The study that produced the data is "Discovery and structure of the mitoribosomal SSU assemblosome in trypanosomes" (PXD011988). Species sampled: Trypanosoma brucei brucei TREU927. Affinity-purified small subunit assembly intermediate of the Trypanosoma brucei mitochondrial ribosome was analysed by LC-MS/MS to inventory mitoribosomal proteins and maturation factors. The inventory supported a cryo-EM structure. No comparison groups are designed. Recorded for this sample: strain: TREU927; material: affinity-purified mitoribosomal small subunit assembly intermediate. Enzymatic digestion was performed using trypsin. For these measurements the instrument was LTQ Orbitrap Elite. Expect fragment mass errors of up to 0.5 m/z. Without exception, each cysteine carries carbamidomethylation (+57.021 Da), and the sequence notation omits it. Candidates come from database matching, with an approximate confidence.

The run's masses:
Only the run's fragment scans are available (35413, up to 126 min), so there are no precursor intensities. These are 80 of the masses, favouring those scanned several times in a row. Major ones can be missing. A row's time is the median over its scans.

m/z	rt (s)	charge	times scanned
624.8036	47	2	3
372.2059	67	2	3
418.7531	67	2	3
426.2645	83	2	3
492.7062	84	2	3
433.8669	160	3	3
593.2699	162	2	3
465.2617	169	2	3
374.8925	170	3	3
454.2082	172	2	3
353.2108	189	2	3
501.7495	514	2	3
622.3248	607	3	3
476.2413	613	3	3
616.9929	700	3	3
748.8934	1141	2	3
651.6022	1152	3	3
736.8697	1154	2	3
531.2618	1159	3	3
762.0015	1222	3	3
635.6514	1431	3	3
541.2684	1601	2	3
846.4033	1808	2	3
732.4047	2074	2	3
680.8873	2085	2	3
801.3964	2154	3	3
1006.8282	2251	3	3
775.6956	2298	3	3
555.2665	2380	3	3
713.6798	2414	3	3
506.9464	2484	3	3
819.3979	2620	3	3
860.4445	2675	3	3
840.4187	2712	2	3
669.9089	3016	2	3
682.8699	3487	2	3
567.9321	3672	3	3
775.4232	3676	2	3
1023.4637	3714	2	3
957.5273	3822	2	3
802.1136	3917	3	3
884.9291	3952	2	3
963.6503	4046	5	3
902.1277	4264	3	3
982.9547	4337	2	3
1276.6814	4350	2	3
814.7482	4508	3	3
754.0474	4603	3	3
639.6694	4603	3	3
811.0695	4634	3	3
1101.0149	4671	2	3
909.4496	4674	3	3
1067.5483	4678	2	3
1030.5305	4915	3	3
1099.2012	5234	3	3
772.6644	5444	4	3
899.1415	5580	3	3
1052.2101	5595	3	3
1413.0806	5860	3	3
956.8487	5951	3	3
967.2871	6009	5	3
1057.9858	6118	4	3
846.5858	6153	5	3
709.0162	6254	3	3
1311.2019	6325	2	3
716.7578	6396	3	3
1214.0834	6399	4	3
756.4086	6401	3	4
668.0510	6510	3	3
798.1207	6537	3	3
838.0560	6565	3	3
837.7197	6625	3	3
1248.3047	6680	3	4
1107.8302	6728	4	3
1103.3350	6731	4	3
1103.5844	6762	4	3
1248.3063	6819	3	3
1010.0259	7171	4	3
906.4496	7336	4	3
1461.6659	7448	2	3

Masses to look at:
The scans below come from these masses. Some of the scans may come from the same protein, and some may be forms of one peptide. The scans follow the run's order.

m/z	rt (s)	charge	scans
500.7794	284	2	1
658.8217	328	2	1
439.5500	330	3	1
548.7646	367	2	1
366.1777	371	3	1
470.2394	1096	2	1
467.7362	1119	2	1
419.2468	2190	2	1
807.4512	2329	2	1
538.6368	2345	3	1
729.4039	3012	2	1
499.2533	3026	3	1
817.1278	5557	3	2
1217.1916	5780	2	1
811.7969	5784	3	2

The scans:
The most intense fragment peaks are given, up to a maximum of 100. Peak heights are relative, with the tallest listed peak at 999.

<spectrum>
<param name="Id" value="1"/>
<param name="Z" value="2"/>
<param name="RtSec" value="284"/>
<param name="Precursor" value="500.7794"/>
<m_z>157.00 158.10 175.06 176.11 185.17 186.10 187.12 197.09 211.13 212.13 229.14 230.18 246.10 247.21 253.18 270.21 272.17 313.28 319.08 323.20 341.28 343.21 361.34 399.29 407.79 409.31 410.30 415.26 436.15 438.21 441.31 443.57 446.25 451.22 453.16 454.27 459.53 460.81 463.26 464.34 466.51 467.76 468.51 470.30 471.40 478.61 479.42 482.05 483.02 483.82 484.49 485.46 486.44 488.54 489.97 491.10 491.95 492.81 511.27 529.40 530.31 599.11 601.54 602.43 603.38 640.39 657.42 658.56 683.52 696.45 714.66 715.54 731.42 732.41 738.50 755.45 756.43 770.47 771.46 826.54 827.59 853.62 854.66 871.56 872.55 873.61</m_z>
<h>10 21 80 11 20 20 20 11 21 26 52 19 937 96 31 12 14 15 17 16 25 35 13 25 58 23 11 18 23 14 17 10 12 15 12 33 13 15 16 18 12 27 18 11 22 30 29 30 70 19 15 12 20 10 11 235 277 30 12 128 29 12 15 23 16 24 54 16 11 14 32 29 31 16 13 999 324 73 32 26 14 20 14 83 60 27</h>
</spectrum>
Match: LRELQDAR
P(correct): 70%
Alternative assignments: none of these (30%)
From: SAM-dependent MTase RsmB/NOP-type domain-containing protein (Tb11.01.8230, Q381D3), if the peptide is right
Peak labels:
y1 175.06
y2 246.10
y5 602.43
y6 731.42
b3 399.29
b5 640.39
b6 755.45
b7 826.54
y1-NH3 158.10
y2-NH3 229.14
y3-H2O 343.21
b2-NH3 253.18
prec-H2O++ 491.95
y6 iso1 732.41
b6 iso1 756.43
b7 iso1 827.59

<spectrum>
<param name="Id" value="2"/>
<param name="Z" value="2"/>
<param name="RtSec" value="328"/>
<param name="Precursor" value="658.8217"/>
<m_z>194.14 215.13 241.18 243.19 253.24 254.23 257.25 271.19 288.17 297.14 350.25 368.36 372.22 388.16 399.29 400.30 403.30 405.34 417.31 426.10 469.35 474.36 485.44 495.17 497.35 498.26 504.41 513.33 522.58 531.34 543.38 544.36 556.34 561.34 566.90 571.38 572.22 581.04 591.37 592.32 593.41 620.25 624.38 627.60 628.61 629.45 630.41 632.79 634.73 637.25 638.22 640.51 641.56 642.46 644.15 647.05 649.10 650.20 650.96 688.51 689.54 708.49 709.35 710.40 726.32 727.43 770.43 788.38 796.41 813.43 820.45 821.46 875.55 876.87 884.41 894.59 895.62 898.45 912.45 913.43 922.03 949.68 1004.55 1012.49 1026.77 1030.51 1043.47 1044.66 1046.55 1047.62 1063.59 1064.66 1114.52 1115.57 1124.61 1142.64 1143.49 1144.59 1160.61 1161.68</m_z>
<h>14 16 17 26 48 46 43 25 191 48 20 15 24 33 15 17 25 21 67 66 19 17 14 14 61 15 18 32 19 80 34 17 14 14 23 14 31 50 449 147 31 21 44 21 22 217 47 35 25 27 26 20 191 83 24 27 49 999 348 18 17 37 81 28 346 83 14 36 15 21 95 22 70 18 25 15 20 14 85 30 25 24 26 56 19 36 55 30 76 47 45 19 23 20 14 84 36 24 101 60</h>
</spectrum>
Match: RPNEGGDSVMVR
P(correct): 99%
From: SAM-dependent MTase RsmB/NOP-type domain-containing protein (Tb11.01.8230, Q381D3)
Peak labels:
y3 405.34
y5 591.37
y8 820.45
y10 1063.59
y11 1160.61
b2 254.23
b4 497.35
b7 726.32
b8 813.43
b9 912.45
b10 1043.47
b11 1142.64
y2-NH3 257.25
y10-NH3 1046.55
b7-NH3 709.35
a9 884.41
a11 1114.52
prec-H2O++ 650.20
b4 iso1 498.26
y5 iso1 592.32
b7-NH3 iso1 710.40
b7 iso1 727.43
y8 iso1 821.46
b9 iso1 913.43
b10 iso1 1044.66
y10-NH3 iso1 1047.62
y10 iso1 1064.66
y11 iso1 1161.68

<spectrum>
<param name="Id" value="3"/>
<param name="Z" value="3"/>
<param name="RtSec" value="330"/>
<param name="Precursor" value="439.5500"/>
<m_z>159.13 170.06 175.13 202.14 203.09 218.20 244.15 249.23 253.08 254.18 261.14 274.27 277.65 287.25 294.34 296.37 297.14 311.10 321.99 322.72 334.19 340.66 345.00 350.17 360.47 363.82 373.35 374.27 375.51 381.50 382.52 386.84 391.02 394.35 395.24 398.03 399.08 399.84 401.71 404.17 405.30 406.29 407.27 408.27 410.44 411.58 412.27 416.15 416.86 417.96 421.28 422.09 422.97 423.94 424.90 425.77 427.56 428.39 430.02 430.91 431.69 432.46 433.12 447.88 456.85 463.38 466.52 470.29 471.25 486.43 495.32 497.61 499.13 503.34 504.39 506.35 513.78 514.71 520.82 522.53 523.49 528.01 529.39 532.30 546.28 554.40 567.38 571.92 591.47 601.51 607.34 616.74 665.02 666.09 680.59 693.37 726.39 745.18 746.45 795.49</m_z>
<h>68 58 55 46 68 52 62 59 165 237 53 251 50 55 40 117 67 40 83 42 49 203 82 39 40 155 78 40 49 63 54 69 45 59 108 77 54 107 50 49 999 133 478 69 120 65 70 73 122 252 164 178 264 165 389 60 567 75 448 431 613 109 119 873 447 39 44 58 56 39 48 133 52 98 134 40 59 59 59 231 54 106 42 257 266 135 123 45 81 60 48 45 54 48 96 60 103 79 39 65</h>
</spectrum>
Same neutral mass as scan 2, at another charge and at about the same time. The peaks in common include scan 2's b2, b7, y3 and y5.
Match: RPNEGGDSVMVR
P(correct): 99%
From: SAM-dependent MTase RsmB/NOP-type domain-containing protein (Tb11.01.8230, Q381D3)
Peak labels:
y1 175.13
y2 274.27
y3 405.30
y4 504.39
y5 591.47
y5++ 296.37
y10++ 532.30
b2 254.18
b5 554.40
b7 726.39
b7++ 363.82
b8++ 407.27
b9++ 456.85
b10++ 522.53
b9-H2O++ 447.88
y3 iso1 406.29

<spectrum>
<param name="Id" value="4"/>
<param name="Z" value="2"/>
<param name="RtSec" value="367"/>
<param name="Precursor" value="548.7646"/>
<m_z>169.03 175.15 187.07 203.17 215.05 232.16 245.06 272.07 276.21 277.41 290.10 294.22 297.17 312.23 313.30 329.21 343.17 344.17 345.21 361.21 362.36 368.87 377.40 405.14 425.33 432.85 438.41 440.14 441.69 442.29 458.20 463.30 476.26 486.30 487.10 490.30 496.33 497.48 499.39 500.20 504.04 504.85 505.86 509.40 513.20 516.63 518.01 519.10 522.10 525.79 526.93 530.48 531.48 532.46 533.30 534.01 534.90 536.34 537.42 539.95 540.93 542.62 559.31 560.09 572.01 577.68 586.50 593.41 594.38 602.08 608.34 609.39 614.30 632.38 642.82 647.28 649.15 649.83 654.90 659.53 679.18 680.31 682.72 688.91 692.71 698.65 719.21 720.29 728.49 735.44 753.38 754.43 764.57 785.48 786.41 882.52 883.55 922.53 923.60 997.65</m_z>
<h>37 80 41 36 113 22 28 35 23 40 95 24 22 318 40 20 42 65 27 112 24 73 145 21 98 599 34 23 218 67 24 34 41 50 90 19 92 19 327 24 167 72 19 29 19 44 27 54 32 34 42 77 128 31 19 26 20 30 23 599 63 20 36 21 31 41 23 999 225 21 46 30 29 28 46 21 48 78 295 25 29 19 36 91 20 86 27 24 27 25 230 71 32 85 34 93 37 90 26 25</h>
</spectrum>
Match: VDECPAIHR
P(correct): 99%
From: SAM-dependent MTase RsmB/NOP-type domain-containing protein (Tb11.01.8230, Q381D3)
Peak labels:
y1 175.15
y2 312.23
y3 425.33
y4 496.33
y5 593.41
y6 753.38
y6++ 377.40
y7 882.52
y7++ 441.69
y8++ 499.39
b2 215.05
b3 344.17
b7 785.48
b8 922.53
y2-H2O 294.22
y7-H2O++ 432.85
b4-H2O 486.30
a2 187.07
a4 476.26
prec-H2O++ 539.95
y4 iso1 497.48
y5 iso1 594.38
y6 iso1 754.43
b7 iso1 786.41
y7 iso1 883.55
b8 iso1 923.60

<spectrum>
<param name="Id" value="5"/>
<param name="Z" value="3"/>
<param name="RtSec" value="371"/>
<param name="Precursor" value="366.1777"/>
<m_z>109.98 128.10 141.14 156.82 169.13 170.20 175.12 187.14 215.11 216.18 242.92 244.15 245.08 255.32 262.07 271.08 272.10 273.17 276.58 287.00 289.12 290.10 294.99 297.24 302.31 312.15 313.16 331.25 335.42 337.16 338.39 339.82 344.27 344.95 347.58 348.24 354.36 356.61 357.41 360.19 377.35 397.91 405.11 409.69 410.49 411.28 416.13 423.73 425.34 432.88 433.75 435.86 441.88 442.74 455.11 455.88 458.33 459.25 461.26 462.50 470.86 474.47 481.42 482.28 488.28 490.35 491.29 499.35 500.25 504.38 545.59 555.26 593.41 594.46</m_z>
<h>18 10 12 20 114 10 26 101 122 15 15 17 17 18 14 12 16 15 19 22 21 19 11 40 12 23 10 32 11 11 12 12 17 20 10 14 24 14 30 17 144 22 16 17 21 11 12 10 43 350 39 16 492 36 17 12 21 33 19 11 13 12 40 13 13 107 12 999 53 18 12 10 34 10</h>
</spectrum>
Same neutral mass as scan 4, at another charge and at about the same time. The peaks in common include that scan's b2, y1, y2, y3, y5, y6++, y7++ and y8++.
Match: VDECPAIHR
P(correct): 99%
From: SAM-dependent MTase RsmB/NOP-type domain-containing protein (Tb11.01.8230, Q381D3)
Peak labels:
y1 175.12
y2 312.15
y3 425.34
y5 593.41
y5++ 297.24
y6++ 377.35
y7++ 441.88
y8++ 499.35
b2 215.11
y7-H2O++ 432.88
y8-H2O++ 490.35
a2 187.14
y5 iso1 594.46

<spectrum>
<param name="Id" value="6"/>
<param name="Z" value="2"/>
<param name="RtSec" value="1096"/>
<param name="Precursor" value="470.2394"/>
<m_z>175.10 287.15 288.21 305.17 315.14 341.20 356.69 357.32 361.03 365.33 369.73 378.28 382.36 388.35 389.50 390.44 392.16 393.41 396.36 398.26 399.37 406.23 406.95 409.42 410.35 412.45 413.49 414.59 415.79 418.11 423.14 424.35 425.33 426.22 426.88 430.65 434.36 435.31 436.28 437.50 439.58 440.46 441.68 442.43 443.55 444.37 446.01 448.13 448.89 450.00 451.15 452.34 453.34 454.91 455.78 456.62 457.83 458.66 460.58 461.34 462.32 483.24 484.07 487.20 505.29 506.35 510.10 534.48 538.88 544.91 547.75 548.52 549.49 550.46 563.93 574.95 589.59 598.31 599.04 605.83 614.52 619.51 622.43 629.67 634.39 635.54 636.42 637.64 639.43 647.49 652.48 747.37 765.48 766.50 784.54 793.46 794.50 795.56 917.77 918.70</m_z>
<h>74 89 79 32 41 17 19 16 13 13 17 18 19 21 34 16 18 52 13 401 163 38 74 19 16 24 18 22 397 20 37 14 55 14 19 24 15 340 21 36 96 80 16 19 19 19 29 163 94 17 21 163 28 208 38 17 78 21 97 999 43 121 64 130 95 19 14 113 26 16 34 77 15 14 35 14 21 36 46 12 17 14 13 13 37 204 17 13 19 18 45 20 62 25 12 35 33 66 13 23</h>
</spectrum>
Match: GSCTVFLR
P(correct): 99%
From: SAM-dependent MTase RsmB/NOP-type domain-containing protein (Tb11.01.8230, Q381D3)
Peak labels:
y1 175.10
y3 435.31
y4 534.48
y5 635.54
y6 795.56
y6++ 398.26
b3 305.17
b4 406.23
b5 505.29
b6 652.48
b7 765.48
b3-H2O 287.15
b5-H2O 487.20
b6-H2O 634.39
b7-H2O 747.37
prec-H2O++ 461.34
y3 iso1 436.28
b5 iso1 506.35
y5 iso1 636.42
b7 iso1 766.50

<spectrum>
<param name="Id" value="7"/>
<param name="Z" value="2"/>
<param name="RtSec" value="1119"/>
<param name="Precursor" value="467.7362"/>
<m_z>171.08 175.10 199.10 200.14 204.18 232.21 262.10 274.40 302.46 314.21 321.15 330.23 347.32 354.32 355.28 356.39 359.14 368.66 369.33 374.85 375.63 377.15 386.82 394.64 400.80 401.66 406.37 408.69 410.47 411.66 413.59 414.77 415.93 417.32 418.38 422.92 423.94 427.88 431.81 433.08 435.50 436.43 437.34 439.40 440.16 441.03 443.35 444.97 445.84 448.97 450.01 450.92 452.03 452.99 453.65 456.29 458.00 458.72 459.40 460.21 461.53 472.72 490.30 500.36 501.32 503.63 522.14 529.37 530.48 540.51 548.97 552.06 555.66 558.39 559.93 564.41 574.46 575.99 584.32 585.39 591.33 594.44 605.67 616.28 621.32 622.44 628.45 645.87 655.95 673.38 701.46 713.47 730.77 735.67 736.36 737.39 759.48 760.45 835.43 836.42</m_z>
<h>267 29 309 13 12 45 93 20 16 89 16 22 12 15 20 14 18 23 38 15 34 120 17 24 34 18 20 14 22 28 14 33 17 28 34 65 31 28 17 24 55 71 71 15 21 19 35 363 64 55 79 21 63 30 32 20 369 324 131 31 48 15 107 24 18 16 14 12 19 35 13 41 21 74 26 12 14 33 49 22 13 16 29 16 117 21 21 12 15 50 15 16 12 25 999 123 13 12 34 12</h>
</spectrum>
Match: VVDMLDSR
P(correct): 99%
From: SAM-dependent MTase RsmB/NOP-type domain-containing protein (Tb11.01.8230, Q381D3)
Peak labels:
y1 175.10
y2 262.10
y3 377.15
y4 490.30
y5 621.32
y6 736.36
y7 835.43
b2 199.10
b3 314.21
b5 558.39
b6 673.38
a2 171.08
prec-H2O++ 458.72
y5 iso1 622.44
y6 iso1 737.39
y7 iso1 836.42

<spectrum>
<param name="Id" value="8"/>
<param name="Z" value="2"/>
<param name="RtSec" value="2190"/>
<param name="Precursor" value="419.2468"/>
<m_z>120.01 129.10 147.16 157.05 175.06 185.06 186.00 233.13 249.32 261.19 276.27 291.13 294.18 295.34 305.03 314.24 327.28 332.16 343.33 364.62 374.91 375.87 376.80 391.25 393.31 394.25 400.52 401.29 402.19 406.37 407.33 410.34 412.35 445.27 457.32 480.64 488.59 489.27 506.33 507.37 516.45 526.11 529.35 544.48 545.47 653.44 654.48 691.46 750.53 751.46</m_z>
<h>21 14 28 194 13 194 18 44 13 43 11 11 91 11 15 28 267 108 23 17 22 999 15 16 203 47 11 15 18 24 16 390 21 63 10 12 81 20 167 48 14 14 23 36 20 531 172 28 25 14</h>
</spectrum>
Match: SPFIVFK
P(correct): 99%
From: SAM-dependent MTase RsmB/NOP-type domain-containing protein (Tb11.01.8230, Q381D3)
Peak labels:
y1 147.16
y2 294.18
y3 393.31
y4 506.33
y5 653.44
y5++ 327.28
y6 750.53
y6++ 375.87
b2 185.06
b3 332.16
b4 445.27
b5 544.48
b6 691.46
y4-NH3 489.27
b3-H2O 314.24
a2 157.05
prec-H2O++ 410.34
F immonium 120.01
y3 iso1 394.25
y4 iso1 507.37
y5 iso1 654.48
y6 iso1 751.46

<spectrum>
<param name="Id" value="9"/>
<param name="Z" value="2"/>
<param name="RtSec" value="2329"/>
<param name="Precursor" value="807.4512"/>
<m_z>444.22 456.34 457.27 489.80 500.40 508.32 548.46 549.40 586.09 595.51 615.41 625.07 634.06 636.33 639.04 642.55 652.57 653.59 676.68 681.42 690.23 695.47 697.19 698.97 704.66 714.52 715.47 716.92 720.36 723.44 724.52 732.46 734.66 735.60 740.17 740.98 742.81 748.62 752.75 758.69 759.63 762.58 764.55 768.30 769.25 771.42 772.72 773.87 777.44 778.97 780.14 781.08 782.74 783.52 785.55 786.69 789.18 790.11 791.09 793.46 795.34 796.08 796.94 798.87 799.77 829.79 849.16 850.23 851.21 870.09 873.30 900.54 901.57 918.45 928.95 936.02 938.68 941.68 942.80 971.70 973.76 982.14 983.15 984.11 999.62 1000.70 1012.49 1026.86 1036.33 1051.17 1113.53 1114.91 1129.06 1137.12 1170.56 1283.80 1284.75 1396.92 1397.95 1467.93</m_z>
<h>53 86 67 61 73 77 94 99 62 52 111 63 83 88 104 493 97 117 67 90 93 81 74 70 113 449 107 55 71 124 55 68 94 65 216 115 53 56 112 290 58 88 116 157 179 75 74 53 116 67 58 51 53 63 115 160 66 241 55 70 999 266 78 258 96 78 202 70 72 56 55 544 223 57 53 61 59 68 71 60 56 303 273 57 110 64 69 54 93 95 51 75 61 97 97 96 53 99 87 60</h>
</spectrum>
Match: RGATNTLADVGNLLAK
P(correct): 99%
From: SAM-dependent MTase RsmB/NOP-type domain-containing protein (Tb11.01.8230, Q381D3)
Peak labels:
y6 615.41
y7 714.52
y9 900.54
b5 500.40
b8 785.55
b10 999.62
b12 1170.56
b13 1283.80
b13++ 642.55
b14 1396.92
b15 1467.93
b15++ 734.66
y7 iso1 715.47
y9 iso1 901.57
b10 iso1 1000.70
b13 iso1 1284.75
b14 iso1 1397.95

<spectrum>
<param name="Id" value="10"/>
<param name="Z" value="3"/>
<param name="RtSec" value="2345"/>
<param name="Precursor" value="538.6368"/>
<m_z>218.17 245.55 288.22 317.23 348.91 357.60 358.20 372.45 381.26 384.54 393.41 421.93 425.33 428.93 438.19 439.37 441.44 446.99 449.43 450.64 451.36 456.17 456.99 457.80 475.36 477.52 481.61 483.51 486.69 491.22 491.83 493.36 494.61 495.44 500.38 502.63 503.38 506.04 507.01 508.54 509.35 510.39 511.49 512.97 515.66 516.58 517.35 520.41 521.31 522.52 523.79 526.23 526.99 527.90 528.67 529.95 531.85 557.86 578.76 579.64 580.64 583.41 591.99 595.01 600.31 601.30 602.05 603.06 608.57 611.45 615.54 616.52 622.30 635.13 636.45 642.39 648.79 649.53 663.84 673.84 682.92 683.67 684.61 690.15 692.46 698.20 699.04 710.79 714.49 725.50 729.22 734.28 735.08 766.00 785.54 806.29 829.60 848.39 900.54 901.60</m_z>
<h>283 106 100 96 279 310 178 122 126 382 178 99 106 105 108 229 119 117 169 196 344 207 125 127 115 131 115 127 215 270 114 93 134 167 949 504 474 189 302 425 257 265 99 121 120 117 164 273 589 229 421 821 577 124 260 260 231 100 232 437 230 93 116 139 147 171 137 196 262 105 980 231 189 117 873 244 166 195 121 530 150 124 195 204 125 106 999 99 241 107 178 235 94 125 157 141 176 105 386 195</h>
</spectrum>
The same neutral mass as scan 9, at another charge and at about the same time. The peaks in common include that scan's b8, b13++ and y6.
Match: RGATNTLADVGNLLAK
P(correct): 99%
From: SAM-dependent MTase RsmB/NOP-type domain-containing protein (Tb11.01.8230, Q381D3)
Peak labels:
y2 218.17
y6 615.54
y8 829.60
y11++ 557.86
b6 601.30
b8 785.54
b8++ 393.41
b13++ 642.39
b14++ 699.04
b10++ or b5 500.38
y7 or b7 714.49
y9 or b9 900.54
y6 iso1 616.52

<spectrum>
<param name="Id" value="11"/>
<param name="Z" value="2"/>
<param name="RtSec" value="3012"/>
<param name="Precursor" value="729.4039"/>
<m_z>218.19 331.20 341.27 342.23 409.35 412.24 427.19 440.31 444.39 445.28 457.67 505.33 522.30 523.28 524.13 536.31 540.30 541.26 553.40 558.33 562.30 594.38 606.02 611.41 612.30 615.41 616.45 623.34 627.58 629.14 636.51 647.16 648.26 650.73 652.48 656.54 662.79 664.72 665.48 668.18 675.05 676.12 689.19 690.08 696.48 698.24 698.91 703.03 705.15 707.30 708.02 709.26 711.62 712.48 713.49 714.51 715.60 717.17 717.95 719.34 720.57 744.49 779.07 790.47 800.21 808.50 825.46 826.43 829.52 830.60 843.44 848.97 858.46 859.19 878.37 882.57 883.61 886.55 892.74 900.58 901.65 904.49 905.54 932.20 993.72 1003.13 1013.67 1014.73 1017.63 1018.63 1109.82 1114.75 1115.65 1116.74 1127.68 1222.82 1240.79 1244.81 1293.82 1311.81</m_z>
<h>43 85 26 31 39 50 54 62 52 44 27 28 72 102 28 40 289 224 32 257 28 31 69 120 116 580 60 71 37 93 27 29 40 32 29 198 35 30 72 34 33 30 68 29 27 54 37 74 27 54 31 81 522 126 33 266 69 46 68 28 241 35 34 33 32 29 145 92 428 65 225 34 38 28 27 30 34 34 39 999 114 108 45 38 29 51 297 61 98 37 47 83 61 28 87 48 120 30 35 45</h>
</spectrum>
Against scan 9, the neutral mass is about 156.09 Da lighter. Shared peaks include that scan's y6, y7 and y9. Shifted by that mass: scan 9's b10 to 843.44 (b9 here), b13 to 1127.68 (b12 here), b14 to 1240.79 (b13 here).
Match: GATNTLADVGNLLAK
P(correct): 99%
From: SAM-dependent MTase RsmB/NOP-type domain-containing protein (Tb11.01.8230, Q381D3)
Peak labels:
y2 218.19
y3 331.20
y4 444.39
y6 615.41
y7 714.51
y8 829.52
y9 900.58
y10 1013.67
y11 1114.75
b5 445.28
b8 744.49
b9 843.44
b12 1127.68
b13 1240.79
y7-H2O 696.48
y13-H2O++ 656.54
b5-H2O 427.19
b6-H2O 540.30
b7-H2O 611.41
b9-H2O 825.46
b14-H2O 1293.82
b6 or y5 558.33
prec-H2O++ 720.57
y6 iso1 616.45
y7 iso1 715.60
y8 iso1 830.60
y9 iso1 901.65
y10 iso1 1014.73
y11 iso1 1115.65

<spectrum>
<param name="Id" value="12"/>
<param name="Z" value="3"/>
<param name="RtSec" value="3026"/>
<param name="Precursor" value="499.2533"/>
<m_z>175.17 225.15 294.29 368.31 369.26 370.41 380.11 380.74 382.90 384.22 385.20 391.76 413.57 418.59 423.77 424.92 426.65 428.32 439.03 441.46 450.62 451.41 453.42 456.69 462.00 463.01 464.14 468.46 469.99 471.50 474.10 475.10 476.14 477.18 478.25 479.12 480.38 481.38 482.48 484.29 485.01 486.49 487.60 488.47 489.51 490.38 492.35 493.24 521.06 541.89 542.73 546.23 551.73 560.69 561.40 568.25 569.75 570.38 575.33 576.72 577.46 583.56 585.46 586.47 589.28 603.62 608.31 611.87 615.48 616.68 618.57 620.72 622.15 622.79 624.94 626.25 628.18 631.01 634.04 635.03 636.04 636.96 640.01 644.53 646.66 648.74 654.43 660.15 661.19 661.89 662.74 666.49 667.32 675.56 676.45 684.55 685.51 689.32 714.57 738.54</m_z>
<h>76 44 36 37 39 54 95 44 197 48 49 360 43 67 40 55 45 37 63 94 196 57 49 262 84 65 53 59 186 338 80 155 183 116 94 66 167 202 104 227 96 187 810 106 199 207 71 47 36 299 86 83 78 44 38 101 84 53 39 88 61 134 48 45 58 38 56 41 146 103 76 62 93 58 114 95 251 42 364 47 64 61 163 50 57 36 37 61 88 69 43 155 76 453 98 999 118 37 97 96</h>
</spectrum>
Match: unknown

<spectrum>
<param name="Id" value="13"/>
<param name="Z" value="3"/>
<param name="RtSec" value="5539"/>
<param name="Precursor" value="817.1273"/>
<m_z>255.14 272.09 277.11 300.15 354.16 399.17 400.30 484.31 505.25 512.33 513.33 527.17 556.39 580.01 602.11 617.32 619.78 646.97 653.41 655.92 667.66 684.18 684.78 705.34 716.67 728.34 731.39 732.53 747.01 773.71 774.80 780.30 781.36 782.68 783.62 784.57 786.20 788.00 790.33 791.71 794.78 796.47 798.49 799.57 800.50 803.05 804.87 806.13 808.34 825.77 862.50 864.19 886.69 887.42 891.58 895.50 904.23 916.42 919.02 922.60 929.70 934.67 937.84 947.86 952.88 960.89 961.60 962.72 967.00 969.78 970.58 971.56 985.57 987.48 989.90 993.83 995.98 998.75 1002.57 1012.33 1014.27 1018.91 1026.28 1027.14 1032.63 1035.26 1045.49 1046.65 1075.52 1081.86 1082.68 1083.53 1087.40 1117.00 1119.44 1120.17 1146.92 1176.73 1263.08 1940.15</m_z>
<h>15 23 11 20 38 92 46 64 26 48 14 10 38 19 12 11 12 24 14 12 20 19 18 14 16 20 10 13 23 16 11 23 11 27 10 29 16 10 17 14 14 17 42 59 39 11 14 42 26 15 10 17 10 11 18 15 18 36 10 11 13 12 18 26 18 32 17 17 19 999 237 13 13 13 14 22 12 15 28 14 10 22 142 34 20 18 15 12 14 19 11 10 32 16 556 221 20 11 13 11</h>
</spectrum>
Match: VLWIPAVAVIELLHTGNLTSM(+15.99)R
P(correct): 90%
From: SAM-dependent MTase RsmB/NOP-type domain-containing protein (Tb11.01.8230, Q381D3)
Peak labels:
y18++ 969.78
y18+++ 646.97
y19++ 1026.28
y20++ 1119.44
b3 399.17
b4 512.33
a4 484.31
b4 iso1 513.33

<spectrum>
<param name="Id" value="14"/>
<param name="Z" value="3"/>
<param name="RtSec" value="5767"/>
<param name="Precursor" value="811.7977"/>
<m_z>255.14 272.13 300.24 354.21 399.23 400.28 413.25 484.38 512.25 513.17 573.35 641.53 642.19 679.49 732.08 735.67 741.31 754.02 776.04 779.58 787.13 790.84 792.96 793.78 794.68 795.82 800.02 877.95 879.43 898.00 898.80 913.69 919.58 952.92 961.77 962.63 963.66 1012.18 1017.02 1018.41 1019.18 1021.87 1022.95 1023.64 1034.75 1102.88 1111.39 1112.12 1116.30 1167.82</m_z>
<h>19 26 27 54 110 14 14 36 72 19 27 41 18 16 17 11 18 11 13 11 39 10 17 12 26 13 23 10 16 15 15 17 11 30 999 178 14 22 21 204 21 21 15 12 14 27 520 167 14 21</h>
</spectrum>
Compared with scan 13, the neutral mass is about 15.99 Da lighter. Shared peaks include that scan's b3 and b4. Shifted by that mass, divided by the ion's charge: that scan's y18++ to 961.77, y18+++ to 641.53, y19++ to 1018.41, y20++ to 1111.39.
Match: VLWIPAVAVIELLHTGNLTSMR
P(correct): 90%
From: SAM-dependent MTase RsmB/NOP-type domain-containing protein (Tb11.01.8230, Q381D3)
Peak labels:
y18++ 961.77
y18+++ 641.53
y19++ 1018.41
y20++ 1111.39
y21++ 1167.82
b3 399.23
b4 512.25
b19-H2O++ 1012.18
a4 484.38
b3 iso1 400.28
b4 iso1 513.17

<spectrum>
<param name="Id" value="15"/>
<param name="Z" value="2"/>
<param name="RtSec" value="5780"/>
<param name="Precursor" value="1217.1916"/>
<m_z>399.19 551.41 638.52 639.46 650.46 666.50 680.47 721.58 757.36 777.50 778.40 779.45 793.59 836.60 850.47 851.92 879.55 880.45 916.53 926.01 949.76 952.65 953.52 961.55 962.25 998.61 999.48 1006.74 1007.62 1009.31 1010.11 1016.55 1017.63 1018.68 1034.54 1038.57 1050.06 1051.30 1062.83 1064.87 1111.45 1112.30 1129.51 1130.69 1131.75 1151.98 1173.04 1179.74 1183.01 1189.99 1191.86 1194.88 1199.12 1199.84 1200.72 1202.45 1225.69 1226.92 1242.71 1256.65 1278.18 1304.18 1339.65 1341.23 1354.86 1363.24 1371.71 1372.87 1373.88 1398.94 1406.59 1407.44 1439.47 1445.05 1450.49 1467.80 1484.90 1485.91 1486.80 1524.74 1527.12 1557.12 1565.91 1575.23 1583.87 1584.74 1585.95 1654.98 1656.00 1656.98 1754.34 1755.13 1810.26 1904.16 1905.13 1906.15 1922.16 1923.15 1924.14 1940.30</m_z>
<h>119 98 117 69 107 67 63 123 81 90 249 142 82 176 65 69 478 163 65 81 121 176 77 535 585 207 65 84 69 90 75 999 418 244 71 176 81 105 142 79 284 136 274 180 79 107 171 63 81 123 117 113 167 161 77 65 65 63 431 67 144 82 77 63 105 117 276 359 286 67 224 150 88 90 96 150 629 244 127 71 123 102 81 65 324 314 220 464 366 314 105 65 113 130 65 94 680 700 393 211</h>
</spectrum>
Same neutral mass as scan 14, in a different charge state and at about the same time. Recurring here: that scan's b3, y18++ and y20++.
Match: VLWIPAVAVIELLHTGNLTSMR
P(correct): 99%
From: SAM-dependent MTase RsmB/NOP-type domain-containing protein (Tb11.01.8230, Q381D3)
Peak labels:
y7 778.40
y8 879.55
y9 1016.55
y10 1129.51
y11 1242.71
y12 1371.71
y13 1484.90
y14 1583.87
y15 1654.98
y18 1922.16
y18++ 961.55
y20++ 1111.45
b3 399.19
b6 680.47
b8 850.47
b9 949.76
b10 1062.83
b11 1191.86
b18 1940.30
b20++ 1064.87
y9-H2O 998.61
y11-NH3 1225.69
y13-NH3 1467.80
y14-H2O 1565.91
y8 iso1 880.45
y9 iso1 1017.63
y10 iso1 1130.69
y13 iso1 1485.91
y14 iso1 1584.74
y18 iso1 1923.15

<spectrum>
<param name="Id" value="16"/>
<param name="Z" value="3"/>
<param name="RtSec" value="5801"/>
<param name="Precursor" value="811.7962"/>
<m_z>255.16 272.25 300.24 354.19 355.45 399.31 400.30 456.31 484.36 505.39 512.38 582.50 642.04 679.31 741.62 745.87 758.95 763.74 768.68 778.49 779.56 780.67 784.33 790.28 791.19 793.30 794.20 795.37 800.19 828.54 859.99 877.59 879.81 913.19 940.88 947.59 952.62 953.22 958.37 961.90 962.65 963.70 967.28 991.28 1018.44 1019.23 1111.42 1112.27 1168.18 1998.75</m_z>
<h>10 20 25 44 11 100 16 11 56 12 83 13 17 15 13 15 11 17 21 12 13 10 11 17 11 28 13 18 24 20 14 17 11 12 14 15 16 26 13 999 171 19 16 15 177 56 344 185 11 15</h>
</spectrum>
Same neutral mass as scan 15, in a different charge state and at about the same time. The peaks in common include scan 15's b3, y18++ and y20++.
Match: VLWIPAVAVIELLHTGNLTSMR
P(correct): 90%
From: SAM-dependent MTase RsmB/NOP-type domain-containing protein (Tb11.01.8230, Q381D3)
Peak labels:
y18++ 961.90
y19++ 1018.44
y20++ 1111.42
b3 399.31
b4 512.38
a4 484.36
b3 iso1 400.30

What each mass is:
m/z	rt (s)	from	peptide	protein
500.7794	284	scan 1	LRELQDAR (uncertain)	SAM-dependent MTase RsmB/NOP-type domain-containing protein (Q381D3), if the peptide is right
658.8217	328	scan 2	RPNEGGDSVMVR	SAM-dependent MTase RsmB/NOP-type domain-containing protein (Q381D3)
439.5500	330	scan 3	RPNEGGDSVMVR	SAM-dependent MTase RsmB/NOP-type domain-containing protein (Q381D3)
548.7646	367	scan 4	VDECPAIHR	SAM-dependent MTase RsmB/NOP-type domain-containing protein (Q381D3)
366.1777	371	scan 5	VDECPAIHR	SAM-dependent MTase RsmB/NOP-type domain-containing protein (Q381D3)
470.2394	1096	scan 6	GSCTVFLR	SAM-dependent MTase RsmB/NOP-type domain-containing protein (Q381D3)
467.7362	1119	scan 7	VVDMLDSR	SAM-dependent MTase RsmB/NOP-type domain-containing protein (Q381D3)
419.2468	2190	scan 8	SPFIVFK	SAM-dependent MTase RsmB/NOP-type domain-containing protein (Q381D3)
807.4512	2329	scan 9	RGATNTLADVGNLLAK	SAM-dependent MTase RsmB/NOP-type domain-containing protein (Q381D3)
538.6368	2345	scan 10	RGATNTLADVGNLLAK	SAM-dependent MTase RsmB/NOP-type domain-containing protein (Q381D3)
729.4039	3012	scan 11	GATNTLADVGNLLAK	SAM-dependent MTase RsmB/NOP-type domain-containing protein (Q381D3)
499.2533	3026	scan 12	unassigned	-
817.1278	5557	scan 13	VLWIPAVAVIELLHTGNLTSM(+15.99)R	SAM-dependent MTase RsmB/NOP-type domain-containing protein (Q381D3)
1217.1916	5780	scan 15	VLWIPAVAVIELLHTGNLTSMR	SAM-dependent MTase RsmB/NOP-type domain-containing protein (Q381D3)
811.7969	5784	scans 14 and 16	VLWIPAVAVIELLHTGNLTSMR	SAM-dependent MTase RsmB/NOP-type domain-containing protein (Q381D3)

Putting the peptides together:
- Scans 2, 3, 4, 5, 6, 7, 8, 9, 10, 11, 13, 14, 15 and 16: 8 peptides of SAM-dependent MTase RsmB/NOP-type domain-containing protein (Tb11.01.8230, Q381D3). These scans cover residues 753-760, 776-796, 821-842, 851-874 and 918-924 of its 1068 residues. Scan 1 may belong here too.